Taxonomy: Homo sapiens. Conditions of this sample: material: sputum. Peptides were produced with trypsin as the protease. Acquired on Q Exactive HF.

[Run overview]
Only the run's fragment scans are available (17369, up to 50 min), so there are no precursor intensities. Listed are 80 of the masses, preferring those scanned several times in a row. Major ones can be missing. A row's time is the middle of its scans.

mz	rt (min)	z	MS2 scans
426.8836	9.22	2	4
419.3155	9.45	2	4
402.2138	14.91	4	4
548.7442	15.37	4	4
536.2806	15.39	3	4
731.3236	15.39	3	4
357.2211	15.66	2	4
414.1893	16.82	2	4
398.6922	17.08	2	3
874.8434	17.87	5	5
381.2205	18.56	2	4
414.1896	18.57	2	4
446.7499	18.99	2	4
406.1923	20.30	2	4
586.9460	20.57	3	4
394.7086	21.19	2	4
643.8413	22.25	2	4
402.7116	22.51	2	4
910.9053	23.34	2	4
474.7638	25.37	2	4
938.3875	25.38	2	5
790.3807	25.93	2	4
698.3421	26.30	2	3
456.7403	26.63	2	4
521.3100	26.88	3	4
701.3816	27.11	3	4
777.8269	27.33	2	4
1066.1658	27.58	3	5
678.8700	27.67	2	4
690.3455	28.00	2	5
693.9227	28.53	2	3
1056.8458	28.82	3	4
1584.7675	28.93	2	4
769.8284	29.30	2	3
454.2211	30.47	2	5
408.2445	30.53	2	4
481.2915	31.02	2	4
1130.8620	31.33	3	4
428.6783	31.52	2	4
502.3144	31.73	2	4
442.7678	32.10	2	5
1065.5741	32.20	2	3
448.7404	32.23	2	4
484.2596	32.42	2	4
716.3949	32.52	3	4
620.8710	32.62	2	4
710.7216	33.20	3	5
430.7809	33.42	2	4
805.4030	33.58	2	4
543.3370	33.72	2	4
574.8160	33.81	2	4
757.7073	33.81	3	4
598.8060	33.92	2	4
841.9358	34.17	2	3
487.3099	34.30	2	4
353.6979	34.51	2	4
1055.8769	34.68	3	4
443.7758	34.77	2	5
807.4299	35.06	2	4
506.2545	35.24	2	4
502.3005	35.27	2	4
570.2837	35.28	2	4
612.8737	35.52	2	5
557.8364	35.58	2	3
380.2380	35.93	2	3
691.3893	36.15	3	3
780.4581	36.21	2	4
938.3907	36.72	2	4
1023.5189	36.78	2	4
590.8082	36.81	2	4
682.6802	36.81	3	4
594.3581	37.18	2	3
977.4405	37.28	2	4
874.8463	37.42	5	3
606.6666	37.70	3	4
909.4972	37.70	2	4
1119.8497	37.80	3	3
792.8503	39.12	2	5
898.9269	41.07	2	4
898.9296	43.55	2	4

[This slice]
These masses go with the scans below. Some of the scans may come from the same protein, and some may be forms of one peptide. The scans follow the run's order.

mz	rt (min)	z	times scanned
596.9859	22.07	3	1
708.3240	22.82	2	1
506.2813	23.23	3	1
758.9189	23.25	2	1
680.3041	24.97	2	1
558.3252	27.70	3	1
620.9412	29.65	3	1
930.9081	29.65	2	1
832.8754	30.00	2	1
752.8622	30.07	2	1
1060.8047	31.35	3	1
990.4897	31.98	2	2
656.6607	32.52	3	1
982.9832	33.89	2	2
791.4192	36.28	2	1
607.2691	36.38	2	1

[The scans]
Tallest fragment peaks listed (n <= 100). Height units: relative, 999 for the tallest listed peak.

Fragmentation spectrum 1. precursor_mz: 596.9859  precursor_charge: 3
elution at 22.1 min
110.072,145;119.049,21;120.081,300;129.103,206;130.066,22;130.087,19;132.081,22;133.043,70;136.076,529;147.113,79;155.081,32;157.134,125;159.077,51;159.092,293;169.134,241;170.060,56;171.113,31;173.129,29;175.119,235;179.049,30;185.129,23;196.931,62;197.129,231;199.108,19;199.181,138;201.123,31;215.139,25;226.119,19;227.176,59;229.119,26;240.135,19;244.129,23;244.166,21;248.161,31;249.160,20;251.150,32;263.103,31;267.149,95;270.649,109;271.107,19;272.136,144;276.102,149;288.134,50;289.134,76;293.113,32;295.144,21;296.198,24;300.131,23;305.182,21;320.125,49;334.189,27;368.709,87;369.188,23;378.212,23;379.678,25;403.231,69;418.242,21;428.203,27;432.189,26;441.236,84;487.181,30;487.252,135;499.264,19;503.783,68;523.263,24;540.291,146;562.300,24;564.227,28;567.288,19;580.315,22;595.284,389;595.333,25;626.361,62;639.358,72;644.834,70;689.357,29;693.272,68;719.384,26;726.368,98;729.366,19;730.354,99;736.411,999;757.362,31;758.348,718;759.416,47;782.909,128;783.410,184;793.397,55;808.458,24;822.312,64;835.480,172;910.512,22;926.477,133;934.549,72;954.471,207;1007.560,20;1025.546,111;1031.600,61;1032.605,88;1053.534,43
Assignment: RDPPQ[Deamidated]YPVVPVHLDR [98%]
Source protein: Non-secretory ribonuclease (RNASE2, P10153)
Fragment annotation: {"175.12": "y1", "403.23": "y3", "540.29": "y4", "270.65": "y4++", "639.36": "y5", "736.41": "y6", "368.71": "y6++", "835.48": "y7", "418.24": "y7++", "934.55": "y8", "1031.60": "y9", "759.42": "y13++", "272.14": "b2", "369.19": "b3", "595.28": "b5", "758.35": "b6", "379.68": "b6++", "428.20": "b7++", "954.47": "b8", "1053.53": "b9", "523.26": "y4-NH3", "719.38": "y6-NH3", "567.29": "b10-NH3++", "730.35": "a6", "926.48": "a8", "1025.55": "a9", "169.13": "internal PV-CO", "197.13": "internal PV", "201.12": "internal LD-CO", "229.12": "internal LD", "251.15": "internal HL", "293.11": "internal Q[Deamidated]Y", "296.20": "internal PVV", "334.19": "internal PVH", "562.30": "internal PVHLD", "110.07": "Imm-H", "136.08": "Imm-Y"}

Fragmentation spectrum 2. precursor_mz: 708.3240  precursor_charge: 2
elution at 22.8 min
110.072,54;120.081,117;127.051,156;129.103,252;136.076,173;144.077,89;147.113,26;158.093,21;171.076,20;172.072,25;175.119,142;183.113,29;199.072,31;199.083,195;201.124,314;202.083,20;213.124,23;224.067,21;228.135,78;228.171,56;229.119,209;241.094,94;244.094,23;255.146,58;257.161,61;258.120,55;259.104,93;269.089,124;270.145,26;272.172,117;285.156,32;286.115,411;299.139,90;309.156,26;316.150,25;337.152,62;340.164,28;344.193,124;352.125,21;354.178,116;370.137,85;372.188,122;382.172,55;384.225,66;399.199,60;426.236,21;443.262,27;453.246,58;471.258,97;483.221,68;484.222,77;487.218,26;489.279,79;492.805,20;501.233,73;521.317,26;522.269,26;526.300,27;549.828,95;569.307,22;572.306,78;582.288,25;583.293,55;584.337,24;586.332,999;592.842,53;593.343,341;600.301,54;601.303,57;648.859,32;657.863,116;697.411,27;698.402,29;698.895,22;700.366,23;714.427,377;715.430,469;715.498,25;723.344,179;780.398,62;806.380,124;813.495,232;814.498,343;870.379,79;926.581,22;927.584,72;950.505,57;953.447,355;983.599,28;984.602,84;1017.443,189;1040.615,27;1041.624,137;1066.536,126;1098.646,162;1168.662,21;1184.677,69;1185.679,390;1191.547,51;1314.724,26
Assignment: [Carbamidomethyl]-NNIFM[Oxidation]SNSYPR [80%]
Source protein: Myeloperoxidase (MPO, P05164), if the peptide is right
Fragment annotation: {"175.12": "y1", "272.17": "y2", "522.27": "y4", "723.34": "y6", "870.38": "y7", "1017.44": "y8", "172.07": "b1", "286.12": "b2", "399.20": "b3", "158.09": "y1-NH3", "255.15": "y2-NH3", "806.38": "y7-CH4SO", "953.45": "y8-CH4SO", "1066.54": "y9-CH4SO", "269.09": "b2-NH3", "382.17": "b3-NH3", "144.08": "a1", "258.12": "a2", "120.08": "Imm-F", "136.08": "Imm-Y"}

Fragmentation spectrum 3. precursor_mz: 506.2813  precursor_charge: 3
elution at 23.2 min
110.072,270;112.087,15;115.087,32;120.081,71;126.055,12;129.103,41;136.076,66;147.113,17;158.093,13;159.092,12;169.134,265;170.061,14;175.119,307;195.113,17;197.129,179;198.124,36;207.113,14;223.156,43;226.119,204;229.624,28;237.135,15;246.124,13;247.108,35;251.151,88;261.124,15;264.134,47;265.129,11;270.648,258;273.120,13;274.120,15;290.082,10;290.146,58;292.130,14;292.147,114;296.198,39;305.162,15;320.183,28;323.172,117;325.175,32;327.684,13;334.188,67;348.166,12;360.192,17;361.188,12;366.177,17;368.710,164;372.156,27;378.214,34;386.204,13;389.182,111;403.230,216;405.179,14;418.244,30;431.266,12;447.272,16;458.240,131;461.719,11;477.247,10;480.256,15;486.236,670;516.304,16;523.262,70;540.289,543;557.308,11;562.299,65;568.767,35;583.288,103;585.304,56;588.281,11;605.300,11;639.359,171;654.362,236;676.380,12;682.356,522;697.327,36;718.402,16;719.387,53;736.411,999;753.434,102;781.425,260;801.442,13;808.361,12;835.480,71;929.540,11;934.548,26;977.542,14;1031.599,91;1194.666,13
Against scan 1, the neutral mass is about 272.11 Da lighter. The peaks in common include that scan's y4++, y5, y6, y6++, y7, y7++, y8 and y9. Shifted by that mass: scan 1's b5 to 323.17 (b3 here), b6 to 486.24 (b4 here), b8 to 682.36 (b6 here), b9 to 781.43 (b7 here).
Assignment: PPQYPVVPVHLDR [99%]
Source protein: Non-secretory ribonuclease (RNASE2, P10153)
Fragment annotation: {"175.12": "y1", "290.15": "y2", "403.23": "y3", "540.29": "y4", "270.65": "y4++", "639.36": "y5", "320.18": "y5++", "736.41": "y6", "368.71": "y6++", "835.48": "y7", "418.24": "y7++", "934.55": "y8", "1031.60": "y9", "516.30": "y9++", "1194.67": "y10", "195.11": "b2", "323.17": "b3", "486.24": "b4", "583.29": "b5", "682.36": "b6", "781.43": "b7", "977.54": "b9", "158.09": "y1-NH3", "273.12": "y2-NH3", "386.20": "y3-NH3", "523.26": "y4-NH3", "718.40": "y6-H2O", "719.39": "y6-NH3", "360.19": "y6-NH3++", "305.16": "b3-H2O", "458.24": "a4", "654.36": "a6", "753.43": "a7", "169.13": "internal PV-CO", "197.13": "internal PV", "198.12": "internal PQ-CO", "223.16": "internal HL-CO", "226.12": "internal PQ", "237.14": "internal VH", "251.15": "internal HL", "261.12": "internal YP", "264.13": "internal QY-CO", "292.13": "internal QY", "296.20": "internal PVV", "334.19": "internal PVH", "366.18": "internal HLD", "389.18": "internal PQY", "447.27": "internal PVHL", "562.30": "internal PVHLD", "585.30": "internal PQYPV", "110.07": "Imm-H", "112.09": "Imm-R-NH3", "136.08": "Imm-Y"}

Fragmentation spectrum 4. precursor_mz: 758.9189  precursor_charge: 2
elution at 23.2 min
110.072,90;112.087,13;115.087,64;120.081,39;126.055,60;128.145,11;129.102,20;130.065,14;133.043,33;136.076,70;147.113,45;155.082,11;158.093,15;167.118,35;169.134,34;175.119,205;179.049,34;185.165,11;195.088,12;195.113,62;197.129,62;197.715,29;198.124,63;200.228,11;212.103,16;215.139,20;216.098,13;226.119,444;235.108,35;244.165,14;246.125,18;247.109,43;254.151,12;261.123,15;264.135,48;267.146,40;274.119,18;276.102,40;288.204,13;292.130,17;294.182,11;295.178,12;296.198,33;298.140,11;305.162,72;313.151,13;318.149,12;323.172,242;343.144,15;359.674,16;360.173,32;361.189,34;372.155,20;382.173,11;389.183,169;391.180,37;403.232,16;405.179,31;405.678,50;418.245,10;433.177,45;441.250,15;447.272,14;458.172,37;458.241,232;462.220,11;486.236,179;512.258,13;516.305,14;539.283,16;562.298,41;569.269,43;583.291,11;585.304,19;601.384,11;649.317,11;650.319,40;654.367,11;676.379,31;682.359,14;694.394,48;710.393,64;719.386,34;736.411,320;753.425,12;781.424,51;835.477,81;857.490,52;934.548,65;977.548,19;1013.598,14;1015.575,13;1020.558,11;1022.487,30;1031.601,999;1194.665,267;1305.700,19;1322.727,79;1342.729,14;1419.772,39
The same neutral mass as scan 3, at another charge and at about the same time. Shared peaks include scan 3's y3, y6, y7, y7++, y8, y9, y9++ and y10.
Assignment: PPQYPVVPVHLDR [99%]
Source protein: Non-secretory ribonuclease (RNASE2, P10153)
Fragment annotation: {"175.12": "y1", "403.23": "y3", "736.41": "y6", "835.48": "y7", "418.25": "y7++", "934.55": "y8", "1031.60": "y9", "516.31": "y9++", "1194.67": "y10", "1322.73": "y11", "1419.77": "y12", "710.39": "y12++", "195.11": "b2", "323.17": "b3", "486.24": "b4", "583.29": "b5", "682.36": "b6", "781.42": "b7", "977.55": "b9", "1342.73": "b12", "158.09": "y1-NH3", "719.39": "y6-NH3", "1013.60": "y9-H2O", "1305.70": "y11-NH3", "305.16": "b3-H2O", "167.12": "a2", "295.18": "a3", "458.24": "a4", "654.37": "a6", "169.13": "internal PV-CO", "197.13": "internal PV", "198.12": "internal PQ-CO", "226.12": "internal PQ", "261.12": "internal YP", "264.14": "internal QY-CO", "292.13": "internal QY", "296.20": "internal PVV", "389.18": "internal PQY", "447.27": "internal PVHL", "562.30": "internal PVHLD", "585.30": "internal PQYPV", "110.07": "Imm-H", "112.09": "Imm-R-NH3", "136.08": "Imm-Y"}

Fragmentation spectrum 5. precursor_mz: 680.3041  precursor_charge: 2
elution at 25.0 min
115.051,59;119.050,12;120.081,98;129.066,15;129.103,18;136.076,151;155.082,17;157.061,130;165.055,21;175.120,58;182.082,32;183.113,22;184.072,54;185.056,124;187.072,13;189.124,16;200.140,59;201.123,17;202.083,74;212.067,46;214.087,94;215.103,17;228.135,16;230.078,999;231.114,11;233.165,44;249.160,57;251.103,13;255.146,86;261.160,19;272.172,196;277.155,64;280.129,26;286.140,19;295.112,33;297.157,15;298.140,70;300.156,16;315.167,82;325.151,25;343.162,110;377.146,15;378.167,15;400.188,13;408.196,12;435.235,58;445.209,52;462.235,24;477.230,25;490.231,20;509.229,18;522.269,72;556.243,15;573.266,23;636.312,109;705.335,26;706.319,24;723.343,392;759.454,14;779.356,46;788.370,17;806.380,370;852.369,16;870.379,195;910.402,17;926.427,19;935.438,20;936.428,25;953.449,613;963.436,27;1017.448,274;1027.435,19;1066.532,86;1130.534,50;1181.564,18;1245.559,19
Assignment: NN[Deamidated]IFM[Oxidation]SNSYPR [95%]
Source protein: Myeloperoxidase (MPO, P05164)
Fragment annotation: {"175.12": "y1", "272.17": "y2", "435.24": "y3", "522.27": "y4", "636.31": "y5", "723.34": "y6", "870.38": "y7", "1017.45": "y8", "509.23": "y8++", "1130.53": "y9", "1245.56": "y10", "230.08": "b2", "343.16": "b3", "490.23": "b4", "255.15": "y2-NH3", "705.34": "y6-H2O", "706.32": "y6-NH3", "806.38": "y7-CH4SO", "852.37": "y7-H2O", "953.45": "y8-CH4SO", "477.23": "y8-CH4SO++", "1066.53": "y9-CH4SO", "1181.56": "y10-CH4SO", "212.07": "b2-H2O", "325.15": "b3-H2O", "573.27": "b5-CH4SO", "202.08": "a2", "315.17": "a3", "462.24": "a4", "233.17": "internal IF-CO", "251.10": "internal SY", "261.16": "internal IF", "295.11": "internal FM[Oxidation]", "408.20": "internal IFM[Oxidation]", "120.08": "Imm-F", "136.08": "Imm-Y"}

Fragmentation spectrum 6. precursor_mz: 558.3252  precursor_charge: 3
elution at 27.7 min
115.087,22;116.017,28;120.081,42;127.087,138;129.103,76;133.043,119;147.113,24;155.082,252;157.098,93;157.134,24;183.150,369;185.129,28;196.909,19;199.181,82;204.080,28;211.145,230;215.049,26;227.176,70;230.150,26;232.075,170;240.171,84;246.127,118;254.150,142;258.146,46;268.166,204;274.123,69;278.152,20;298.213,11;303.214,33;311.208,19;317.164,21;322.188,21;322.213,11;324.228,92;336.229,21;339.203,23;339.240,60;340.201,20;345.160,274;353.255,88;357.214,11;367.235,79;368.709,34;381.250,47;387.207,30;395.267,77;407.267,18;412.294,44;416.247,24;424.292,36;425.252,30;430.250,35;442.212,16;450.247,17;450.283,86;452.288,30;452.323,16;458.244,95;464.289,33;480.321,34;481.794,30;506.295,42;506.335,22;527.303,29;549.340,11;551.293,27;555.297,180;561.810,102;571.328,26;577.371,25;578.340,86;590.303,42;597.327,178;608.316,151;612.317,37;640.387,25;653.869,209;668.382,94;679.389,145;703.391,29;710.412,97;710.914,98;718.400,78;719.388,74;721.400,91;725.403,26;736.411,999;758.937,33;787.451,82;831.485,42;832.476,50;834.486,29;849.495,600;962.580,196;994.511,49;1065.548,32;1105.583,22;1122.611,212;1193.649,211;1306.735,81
Assignment: VGPLLAC[Carbamidomethyl]IIGTQFRK [99%]
Source protein: Myeloperoxidase (MPO, P05164)
Fragment annotation: {"147.11": "y1", "303.21": "y2", "450.28": "y3", "578.34": "y4", "679.39": "y5", "340.20": "y5++", "736.41": "y6", "368.71": "y6++", "849.50": "y7", "425.25": "y7++", "962.58": "y8", "481.79": "y8++", "1122.61": "y9", "561.81": "y9++", "1193.65": "y10", "597.33": "y10++", "1306.74": "y11", "653.87": "y11++", "710.41": "y12++", "758.94": "y13++", "506.30": "y13+++", "787.45": "y14++", "157.10": "b2", "254.15": "b3", "367.24": "b4", "480.32": "b5", "718.40": "y6-H2O", "719.39": "y6-NH3", "831.49": "y7-H2O", "832.48": "y7-NH3", "416.25": "y7-H2O++", "1105.58": "y9-NH3", "129.10": "a2", "339.24": "a4", "452.32": "a5", "127.09": "internal GP-CO", "155.08": "internal GP", "157.13": "internal LA-CO", "183.15": "internal PL-CO", "185.13": "internal LA", "199.18": "internal LL-CO", "204.08": "internal AC[Carbamidomethyl]-CO", "211.15": "internal PL", "227.18": "internal LL", "232.08": "internal AC[Carbamidomethyl]", "246.13": "internal C[Carbamidomethyl]I-CO", "268.17": "internal GPL", "274.12": "internal C[Carbamidomethyl]I", "298.21": "internal LLA", "324.23": "internal PLL", "345.16": "internal LAC[Carbamidomethyl]", "381.25": "internal GPLL", "387.21": "internal C[Carbamidomethyl]II", "395.27": "internal PLLA", "458.24": "internal LLAC[Carbamidomethyl]", "555.30": "internal PLLAC[Carbamidomethyl]", "668.38": "internal PLLAC[Carbamidomethyl]I", "120.08": "Imm-F", "133.04": "Imm-C(cam)", "710.91": "y12++ isotope"}

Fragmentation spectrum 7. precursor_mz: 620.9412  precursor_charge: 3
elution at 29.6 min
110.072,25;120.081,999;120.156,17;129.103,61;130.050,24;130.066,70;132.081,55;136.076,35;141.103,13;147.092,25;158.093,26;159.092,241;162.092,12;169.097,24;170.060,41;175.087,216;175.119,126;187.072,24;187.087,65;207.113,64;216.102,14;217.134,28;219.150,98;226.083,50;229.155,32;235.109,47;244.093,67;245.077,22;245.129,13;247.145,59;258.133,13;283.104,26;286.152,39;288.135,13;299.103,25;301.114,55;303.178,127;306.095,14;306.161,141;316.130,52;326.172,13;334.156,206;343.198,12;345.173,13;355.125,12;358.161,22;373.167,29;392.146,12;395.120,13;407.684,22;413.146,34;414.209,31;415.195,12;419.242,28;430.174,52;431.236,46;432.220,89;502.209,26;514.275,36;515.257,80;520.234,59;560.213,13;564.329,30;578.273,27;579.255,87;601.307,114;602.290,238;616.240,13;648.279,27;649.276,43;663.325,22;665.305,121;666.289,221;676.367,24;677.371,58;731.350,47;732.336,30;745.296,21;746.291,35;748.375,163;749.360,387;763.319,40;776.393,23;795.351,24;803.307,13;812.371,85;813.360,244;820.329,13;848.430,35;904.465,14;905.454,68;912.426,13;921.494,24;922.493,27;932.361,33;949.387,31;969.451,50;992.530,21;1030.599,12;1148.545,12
Assignment: FWWENEGVFSM[Oxidation]Q[Deamidated]QR [95%]
Source protein: Myeloperoxidase (MPO, P05164)
Fragment annotation: {"175.12": "y1", "303.18": "y2", "432.22": "y3", "579.26": "y4", "666.29": "y5", "813.36": "y6", "912.43": "y7", "969.45": "y8", "334.16": "b2", "520.23": "b3", "649.28": "b4", "763.32": "b5", "949.39": "b7", "158.09": "y1-NH3", "286.15": "y2-NH3", "414.21": "y3-H2O", "415.20": "y3-NH3", "515.26": "y4-CH4SO", "602.29": "y5-CH4SO", "648.28": "y5-H2O", "749.36": "y6-CH4SO", "795.35": "y6-H2O", "848.43": "y7-CH4SO", "905.45": "y8-CH4SO", "746.29": "b5-NH3", "932.36": "b7-NH3", "306.16": "a2", "187.07": "internal EG", "207.11": "internal FS-CO", "219.15": "internal VF-CO", "226.08": "internal EN-H2O", "235.11": "internal FS", "244.09": "internal EN", "247.15": "internal VF", "283.10": "internal NEG-H2O", "288.14": "internal WE-CO", "301.11": "internal NEG", "316.13": "internal WE", "345.17": "internal WW-CO", "373.17": "internal WW", "430.17": "internal WEN", "502.21": "internal WWE", "120.08": "Imm-F", "159.09": "Imm-W"}

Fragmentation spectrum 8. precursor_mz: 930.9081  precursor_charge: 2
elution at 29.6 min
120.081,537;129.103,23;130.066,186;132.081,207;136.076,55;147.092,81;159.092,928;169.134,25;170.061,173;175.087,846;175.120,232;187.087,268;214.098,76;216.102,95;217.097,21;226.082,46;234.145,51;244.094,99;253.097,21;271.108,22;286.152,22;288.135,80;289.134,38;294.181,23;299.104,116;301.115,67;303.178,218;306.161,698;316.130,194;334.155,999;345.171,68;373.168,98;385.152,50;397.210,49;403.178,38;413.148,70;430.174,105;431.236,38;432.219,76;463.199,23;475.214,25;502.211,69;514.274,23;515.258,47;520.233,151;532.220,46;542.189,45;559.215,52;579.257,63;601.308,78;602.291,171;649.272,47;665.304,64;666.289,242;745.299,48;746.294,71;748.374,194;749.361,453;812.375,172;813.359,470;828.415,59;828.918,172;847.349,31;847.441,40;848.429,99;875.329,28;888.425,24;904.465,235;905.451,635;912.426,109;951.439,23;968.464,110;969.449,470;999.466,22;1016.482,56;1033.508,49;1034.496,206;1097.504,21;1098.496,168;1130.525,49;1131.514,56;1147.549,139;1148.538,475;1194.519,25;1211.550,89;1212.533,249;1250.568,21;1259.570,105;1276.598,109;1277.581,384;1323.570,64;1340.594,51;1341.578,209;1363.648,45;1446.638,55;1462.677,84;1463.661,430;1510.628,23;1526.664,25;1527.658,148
Same neutral mass as scan 7, in a different charge state and at about the same time. The peaks in common include that scan's y1, y2, y3, y4, y5, y6, y7 and y8.
Assignment: FWWENEGVFSM[Oxidation]Q[Deamidated]QR [98%]
Source protein: Myeloperoxidase (MPO, P05164)
Fragment annotation: {"175.12": "y1", "303.18": "y2", "432.22": "y3", "579.26": "y4", "666.29": "y5", "813.36": "y6", "912.43": "y7", "969.45": "y8", "1098.50": "y9", "1212.53": "y10", "1341.58": "y11", "1527.66": "y12", "334.16": "b2", "520.23": "b3", "649.27": "b4", "286.15": "y2-NH3", "515.26": "y4-CH4SO", "602.29": "y5-CH4SO", "749.36": "y6-CH4SO", "848.43": "y7-CH4SO", "905.45": "y8-CH4SO", "951.44": "y8-H2O", "1034.50": "y9-CH4SO", "1148.54": "y10-CH4SO", "1194.52": "y10-H2O", "1277.58": "y11-CH4SO", "1323.57": "y11-H2O", "1463.66": "y12-CH4SO", "1510.63": "y12-NH3", "746.29": "b5-NH3", "306.16": "a2", "226.08": "internal EN-H2O", "244.09": "internal EN", "288.14": "internal WE-CO", "301.12": "internal NEG", "316.13": "internal WE", "345.17": "internal WW-CO", "373.17": "internal WW", "430.17": "internal WEN", "502.21": "internal WWE", "559.22": "internal WENE", "120.08": "Imm-F", "159.09": "Imm-W"}

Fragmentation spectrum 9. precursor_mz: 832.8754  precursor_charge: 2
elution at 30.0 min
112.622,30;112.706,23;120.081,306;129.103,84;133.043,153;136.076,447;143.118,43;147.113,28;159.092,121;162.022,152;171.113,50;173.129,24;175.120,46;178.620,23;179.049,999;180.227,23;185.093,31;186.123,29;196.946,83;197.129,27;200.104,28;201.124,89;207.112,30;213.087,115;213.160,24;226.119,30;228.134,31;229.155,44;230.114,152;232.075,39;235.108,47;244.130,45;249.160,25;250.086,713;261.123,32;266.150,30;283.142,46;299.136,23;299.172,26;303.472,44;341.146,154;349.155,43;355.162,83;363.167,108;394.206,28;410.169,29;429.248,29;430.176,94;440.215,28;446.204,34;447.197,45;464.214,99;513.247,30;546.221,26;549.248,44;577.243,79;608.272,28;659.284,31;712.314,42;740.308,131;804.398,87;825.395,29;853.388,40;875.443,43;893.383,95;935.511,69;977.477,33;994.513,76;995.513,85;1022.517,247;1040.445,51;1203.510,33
Assignment: YAQTPANM[Oxidation]FYIVAC[Carbamidomethyl] [98%]
Source protein: Non-secretory ribonuclease (RNASE2, P10153)
Fragment annotation: {"179.05": "y1", "250.09": "y2", "349.16": "y3", "235.11": "b2", "363.17": "b3", "464.21": "b4", "893.38": "b8", "1040.45": "b9", "1203.51": "b10", "232.08": "y2-H2O", "446.20": "b4-H2O", "207.11": "a2", "143.12": "internal VA-CO", "171.11": "internal VA", "200.10": "internal AQ", "213.16": "internal IV", "230.11": "internal QT", "283.14": "internal PAN", "430.18": "internal PANM[Oxidation]", "577.24": "internal PANM[Oxidation]F", "740.31": "internal PANM[Oxidation]FY", "120.08": "Imm-F", "133.04": "Imm-C(cam)", "136.08": "Imm-Y"}

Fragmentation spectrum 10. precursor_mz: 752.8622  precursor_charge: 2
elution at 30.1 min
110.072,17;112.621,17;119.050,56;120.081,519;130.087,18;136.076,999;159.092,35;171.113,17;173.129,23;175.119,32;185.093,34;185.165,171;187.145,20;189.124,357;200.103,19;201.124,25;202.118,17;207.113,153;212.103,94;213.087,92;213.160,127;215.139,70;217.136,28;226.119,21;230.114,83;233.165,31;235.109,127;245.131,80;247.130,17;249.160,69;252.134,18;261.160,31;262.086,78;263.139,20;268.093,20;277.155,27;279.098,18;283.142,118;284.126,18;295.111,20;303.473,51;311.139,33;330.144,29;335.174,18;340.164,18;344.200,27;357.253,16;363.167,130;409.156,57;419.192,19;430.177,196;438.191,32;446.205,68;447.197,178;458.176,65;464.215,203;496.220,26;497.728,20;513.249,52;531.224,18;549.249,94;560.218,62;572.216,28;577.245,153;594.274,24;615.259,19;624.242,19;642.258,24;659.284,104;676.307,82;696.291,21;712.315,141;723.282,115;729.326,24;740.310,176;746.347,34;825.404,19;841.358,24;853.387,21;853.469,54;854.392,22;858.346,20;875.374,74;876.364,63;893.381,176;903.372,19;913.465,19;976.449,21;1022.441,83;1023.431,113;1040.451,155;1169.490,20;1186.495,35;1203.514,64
Compared with scan 9, this peptide measures about 160.03 Da lighter. The peaks in common include that scan's b2, b3, b4, b8, b9 and b10. Shifted by that mass: scan 9's y3 to 189.12 (y2 here).
Assignment: YAQTPANM[Oxidation]FYIVA [99%]
Source protein: Non-secretory ribonuclease (RNASE2, P10153)
Fragment annotation: {"189.12": "y2", "235.11": "b2", "363.17": "b3", "464.22": "b4", "746.35": "b7", "893.38": "b8", "1040.45": "b9", "1203.51": "b10", "171.11": "y2-H2O", "446.21": "b4-H2O", "729.33": "b7-NH3", "875.37": "b8-H2O", "876.36": "b8-NH3", "976.45": "b9-CH4SO", "1022.44": "b9-H2O", "1023.43": "b9-NH3", "1186.50": "b10-NH3", "207.11": "a2", "335.17": "a3", "185.17": "internal IV-CO", "200.10": "internal AQ", "202.12": "internal QT-CO", "212.10": "internal QT-H2O", "213.16": "internal IV", "230.11": "internal QT", "249.16": "internal YI-CO", "262.09": "internal NM[Oxidation]", "277.16": "internal YI", "283.14": "internal PAN", "295.11": "internal M[Oxidation]F", "311.14": "internal FY", "409.16": "internal NM[Oxidation]F", "430.18": "internal PANM[Oxidation]", "458.18": "internal M[Oxidation]FY", "572.22": "internal NM[Oxidation]FY", "577.25": "internal PANM[Oxidation]F", "740.31": "internal PANM[Oxidation]FY", "120.08": "Imm-F", "136.08": "Imm-Y"}

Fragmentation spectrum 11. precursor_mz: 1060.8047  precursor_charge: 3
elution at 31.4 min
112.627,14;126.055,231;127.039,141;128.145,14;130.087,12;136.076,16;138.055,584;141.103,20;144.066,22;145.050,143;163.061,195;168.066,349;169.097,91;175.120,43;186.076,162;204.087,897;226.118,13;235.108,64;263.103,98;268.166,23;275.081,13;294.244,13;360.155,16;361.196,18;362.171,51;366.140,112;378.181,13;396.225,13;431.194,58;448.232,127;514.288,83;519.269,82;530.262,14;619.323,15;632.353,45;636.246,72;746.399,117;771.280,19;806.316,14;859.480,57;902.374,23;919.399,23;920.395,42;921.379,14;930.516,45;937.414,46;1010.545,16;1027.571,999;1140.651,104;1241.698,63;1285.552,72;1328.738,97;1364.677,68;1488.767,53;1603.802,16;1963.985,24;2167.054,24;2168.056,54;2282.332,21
Assignment: DFVN[Glycan:HexNAc2Hex5]C[Carbamidomethyl]STLPALNLASWR [90%]
Source protein: Myeloperoxidase (MPO, P05164)
Fragment annotation: {"175.12": "y1", "361.20": "y2", "448.23": "y3", "519.27": "y4", "632.35": "y5", "746.40": "y6", "859.48": "y7", "930.52": "y8", "1027.57": "y9", "514.29": "y9++", "1140.65": "y10", "1241.70": "y11", "1328.74": "y12", "1488.77": "y13", "263.10": "b2", "362.17": "b3", "636.25": "b5", "937.41": "b8", "1603.80": "b15", "1010.55": "y9-NH3", "806.32": "b7-H2O", "919.40": "b8-H2O", "920.40": "b8-NH3", "235.11": "a2", "138.06": "ox HexNAc fragment", "144.07": "ox HexNAc fragment", "168.07": "ox HexNAc-2H2O", "186.08": "ox HexNAc-H2O", "204.09": "ox HexNAc", "366.14": "ox HexHexNAc", "1963.99": "Y0", "2167.05": "Y1", "141.10": "internal PA-CO", "169.10": "internal PA", "275.08": "internal NC[Carbamidomethyl]", "396.23": "internal PALN", "2168.06": "Y1 isotope"}

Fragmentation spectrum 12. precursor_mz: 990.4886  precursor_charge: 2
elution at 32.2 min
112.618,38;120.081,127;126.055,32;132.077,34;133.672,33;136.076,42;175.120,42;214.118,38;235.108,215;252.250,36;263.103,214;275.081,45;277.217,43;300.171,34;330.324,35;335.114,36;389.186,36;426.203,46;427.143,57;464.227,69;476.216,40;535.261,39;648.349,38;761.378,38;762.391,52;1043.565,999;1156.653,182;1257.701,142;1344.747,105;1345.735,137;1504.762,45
Assignment: DFVNC[Carbamidomethyl]STLPALNLASW[Oxidation]R [75%]
Source protein: Myeloperoxidase (MPO, P05164), if the peptide is right
Fragment annotation: {"175.12": "y1", "464.23": "y3", "535.26": "y4", "648.35": "y5", "762.39": "y6", "1043.57": "y9", "1156.65": "y10", "1257.70": "y11", "1504.76": "y13", "263.10": "b2", "476.22": "b4", "235.11": "a2", "214.12": "internal VN", "275.08": "internal NC[Carbamidomethyl]", "120.08": "Imm-F"}

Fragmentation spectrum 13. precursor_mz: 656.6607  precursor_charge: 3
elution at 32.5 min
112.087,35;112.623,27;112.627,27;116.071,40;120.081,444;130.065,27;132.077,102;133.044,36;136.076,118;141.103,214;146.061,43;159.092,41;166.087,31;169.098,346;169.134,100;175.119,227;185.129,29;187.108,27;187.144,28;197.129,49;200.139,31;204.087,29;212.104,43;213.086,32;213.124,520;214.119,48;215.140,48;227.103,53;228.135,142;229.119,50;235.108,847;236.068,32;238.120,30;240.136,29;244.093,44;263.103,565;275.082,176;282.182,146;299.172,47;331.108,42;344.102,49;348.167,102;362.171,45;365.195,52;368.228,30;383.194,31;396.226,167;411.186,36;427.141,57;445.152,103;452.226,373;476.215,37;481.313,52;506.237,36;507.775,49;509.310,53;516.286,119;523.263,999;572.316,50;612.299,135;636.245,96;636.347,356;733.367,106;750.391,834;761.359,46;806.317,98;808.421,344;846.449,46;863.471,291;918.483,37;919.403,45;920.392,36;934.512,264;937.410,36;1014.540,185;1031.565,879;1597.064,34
Assignment: DFVNC[Carbamidomethyl]STLPALNLASW[Trp->Kynurenin]R [90%]
Source protein: Myeloperoxidase (MPO, P05164)
Fragment annotation: {"175.12": "y1", "365.20": "y2", "452.23": "y3", "523.26": "y4", "636.35": "y5", "750.39": "y6", "863.47": "y7", "934.51": "y8", "1031.57": "y9", "516.29": "y9++", "263.10": "b2", "362.17": "b3", "476.22": "b4", "636.25": "b5", "937.41": "b8", "348.17": "y2-NH3", "506.24": "y4-NH3", "733.37": "y6-NH3", "846.45": "y7-NH3", "1014.54": "y9-NH3", "507.78": "y9-NH3++", "806.32": "b7-H2O", "919.40": "b8-H2O", "920.39": "b8-NH3", "235.11": "a2", "141.10": "internal PA-CO", "169.10": "internal PA", "185.13": "internal AL", "187.14": "internal TL-CO", "197.13": "internal TL-H2O", "200.14": "internal LN-CO", "214.12": "internal VN", "215.14": "internal TL", "228.14": "internal LN", "275.08": "internal NC[Carbamidomethyl]", "282.18": "internal LPA", "299.17": "internal ALN", "396.23": "internal PALN", "509.31": "internal PALNL", "112.09": "Imm-R-NH3", "120.08": "Imm-F", "133.04": "Imm-C(cam)", "159.09": "Imm-W"}

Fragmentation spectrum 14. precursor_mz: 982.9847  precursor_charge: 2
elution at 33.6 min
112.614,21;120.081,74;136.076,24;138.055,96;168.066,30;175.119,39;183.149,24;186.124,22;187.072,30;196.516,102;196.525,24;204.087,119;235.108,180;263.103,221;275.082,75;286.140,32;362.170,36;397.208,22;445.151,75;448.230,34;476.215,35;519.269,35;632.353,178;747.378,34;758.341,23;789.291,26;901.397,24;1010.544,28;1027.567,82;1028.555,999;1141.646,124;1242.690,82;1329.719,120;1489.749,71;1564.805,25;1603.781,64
Against scan 13, the neutral mass is about 3.01 Da lighter. Shared peaks include scan 13's b2, b3, b4 and y1. Shifted by that mass: scan 13's y6 to 747.38, y9 to 1028.56.
Assignment: DFVNC[Carbamidomethyl]STLPALN[Deamidated]LASWR [99%]
Source protein: Myeloperoxidase (MPO, P05164)
Fragment annotation: {"175.12": "y1", "448.23": "y3", "519.27": "y4", "632.35": "y5", "747.38": "y6", "1028.56": "y9", "1141.65": "y10", "1242.69": "y11", "1329.72": "y12", "1489.75": "y13", "1603.78": "y14", "263.10": "b2", "362.17": "b3", "476.22": "b4", "1010.54": "y9-H2O", "235.11": "a2", "275.08": "internal NC[Carbamidomethyl]", "397.21": "internal PALN[Deamidated]", "120.08": "Imm-F"}

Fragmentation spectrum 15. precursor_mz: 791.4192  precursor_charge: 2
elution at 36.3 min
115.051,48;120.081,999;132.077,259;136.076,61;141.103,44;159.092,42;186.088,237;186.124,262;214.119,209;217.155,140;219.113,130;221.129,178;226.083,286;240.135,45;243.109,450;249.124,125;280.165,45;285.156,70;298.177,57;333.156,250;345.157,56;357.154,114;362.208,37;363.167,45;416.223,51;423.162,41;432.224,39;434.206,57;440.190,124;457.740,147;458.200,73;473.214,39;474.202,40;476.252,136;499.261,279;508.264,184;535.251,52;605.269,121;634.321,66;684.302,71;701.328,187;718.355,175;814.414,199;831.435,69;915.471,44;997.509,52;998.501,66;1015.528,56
Assignment: NQNTFLLTTFANVV [99%]
Source protein: Non-secretory ribonuclease (RNASE2, P10153)
Fragment annotation: {"217.16": "y2", "243.11": "b2", "357.15": "b3", "458.20": "b4", "605.27": "b5", "718.36": "b6", "831.44": "b7", "226.08": "b2-NH3", "440.19": "b4-H2O", "701.33": "b6-NH3", "814.41": "b7-NH3", "1015.53": "b9-H2O", "186.09": "internal AN", "186.12": "internal NV-CO", "214.12": "internal NV", "219.11": "internal FA", "221.13": "internal TF-CO", "249.12": "internal TF", "285.16": "internal ANV", "333.16": "internal FAN", "345.16": "internal NTF-H2O", "362.21": "internal TFL", "363.17": "internal NTF", "432.22": "internal FANV", "434.21": "internal TFAN", "476.25": "internal NTFL", "120.08": "Imm-F"}

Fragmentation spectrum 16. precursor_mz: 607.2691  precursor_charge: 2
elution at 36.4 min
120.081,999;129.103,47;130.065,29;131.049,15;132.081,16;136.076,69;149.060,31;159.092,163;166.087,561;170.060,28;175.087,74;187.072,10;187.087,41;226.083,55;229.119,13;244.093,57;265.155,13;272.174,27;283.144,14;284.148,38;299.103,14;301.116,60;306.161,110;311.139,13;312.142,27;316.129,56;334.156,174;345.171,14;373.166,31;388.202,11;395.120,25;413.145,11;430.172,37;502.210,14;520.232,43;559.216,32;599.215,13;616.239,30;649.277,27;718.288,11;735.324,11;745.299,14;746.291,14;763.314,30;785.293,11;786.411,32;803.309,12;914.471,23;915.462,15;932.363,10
Compared with scan 8, this peptide measures about 647.28 Da lighter. Shared peaks include that scan's b2, b3 and b4. Moved by the same mass: scan 8's y6 to 166.09 (y1 here), y7 to 265.16 (y2 here).
Assignment: FWWENEGVF [98%]
Source protein: Myeloperoxidase (MPO, P05164)
Fragment annotation: {"166.09": "y1", "265.16": "y2", "334.16": "b2", "520.23": "b3", "649.28": "b4", "763.31": "b5", "746.29": "b5-NH3", "932.36": "b7-NH3", "306.16": "a2", "735.32": "a5", "187.07": "internal EG", "226.08": "internal EN-H2O", "244.09": "internal EN", "301.12": "internal NEG", "316.13": "internal WE", "345.17": "internal WW-CO", "373.17": "internal WW", "430.17": "internal WEN", "502.21": "internal WWE", "559.22": "internal WENE", "120.08": "Imm-F", "159.09": "Imm-W"}

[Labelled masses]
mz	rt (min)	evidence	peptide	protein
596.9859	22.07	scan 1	RDPPQ[Deamidated]YPVVPVHLDR	RNASE2
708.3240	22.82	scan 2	[Carbamidomethyl]-NNIFM[Oxidation]SNSYPR (uncertain)	MPO, if the peptide is right
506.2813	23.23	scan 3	PPQYPVVPVHLDR	RNASE2
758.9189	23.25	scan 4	PPQYPVVPVHLDR	RNASE2
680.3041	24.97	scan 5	NN[Deamidated]IFM[Oxidation]SNSYPR	MPO
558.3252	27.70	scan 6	VGPLLAC[Carbamidomethyl]IIGTQFRK	MPO
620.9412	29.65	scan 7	FWWENEGVFSM[Oxidation]Q[Deamidated]QR	MPO
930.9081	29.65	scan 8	FWWENEGVFSM[Oxidation]Q[Deamidated]QR	MPO
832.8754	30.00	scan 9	YAQTPANM[Oxidation]FYIVAC[Carbamidomethyl]	RNASE2
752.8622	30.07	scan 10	YAQTPANM[Oxidation]FYIVA	RNASE2
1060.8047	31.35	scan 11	DFVN[Glycan:HexNAc2Hex5]C[Carbamidomethyl]STLPALNLASWR	MPO
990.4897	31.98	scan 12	DFVNC[Carbamidomethyl]STLPALNLASW[Oxidation]R (uncertain)	MPO, if the peptide is right
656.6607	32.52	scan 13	DFVNC[Carbamidomethyl]STLPALNLASW[Trp->Kynurenin]R	MPO
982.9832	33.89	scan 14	DFVNC[Carbamidomethyl]STLPALN[Deamidated]LASWR	MPO
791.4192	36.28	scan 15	NQNTFLLTTFANVV	RNASE2
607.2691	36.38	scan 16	FWWENEGVF	MPO

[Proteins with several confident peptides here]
- Scans 1, 3, 4, 9, 10 and 15: 5 peptides of Non-secretory ribonuclease (RNASE2, P10153). These scans cover residues 66-79, 125-138 and 145-159 of its 161 residues.
- Scans 5, 6, 7, 8, 11, 13, 14 and 16: 5 peptides of Myeloperoxidase (MPO, P05164). These scans cover residues 657-671, 678-691 and 715-742 of its 745 residues. Scans 2 and 12 may belong here too.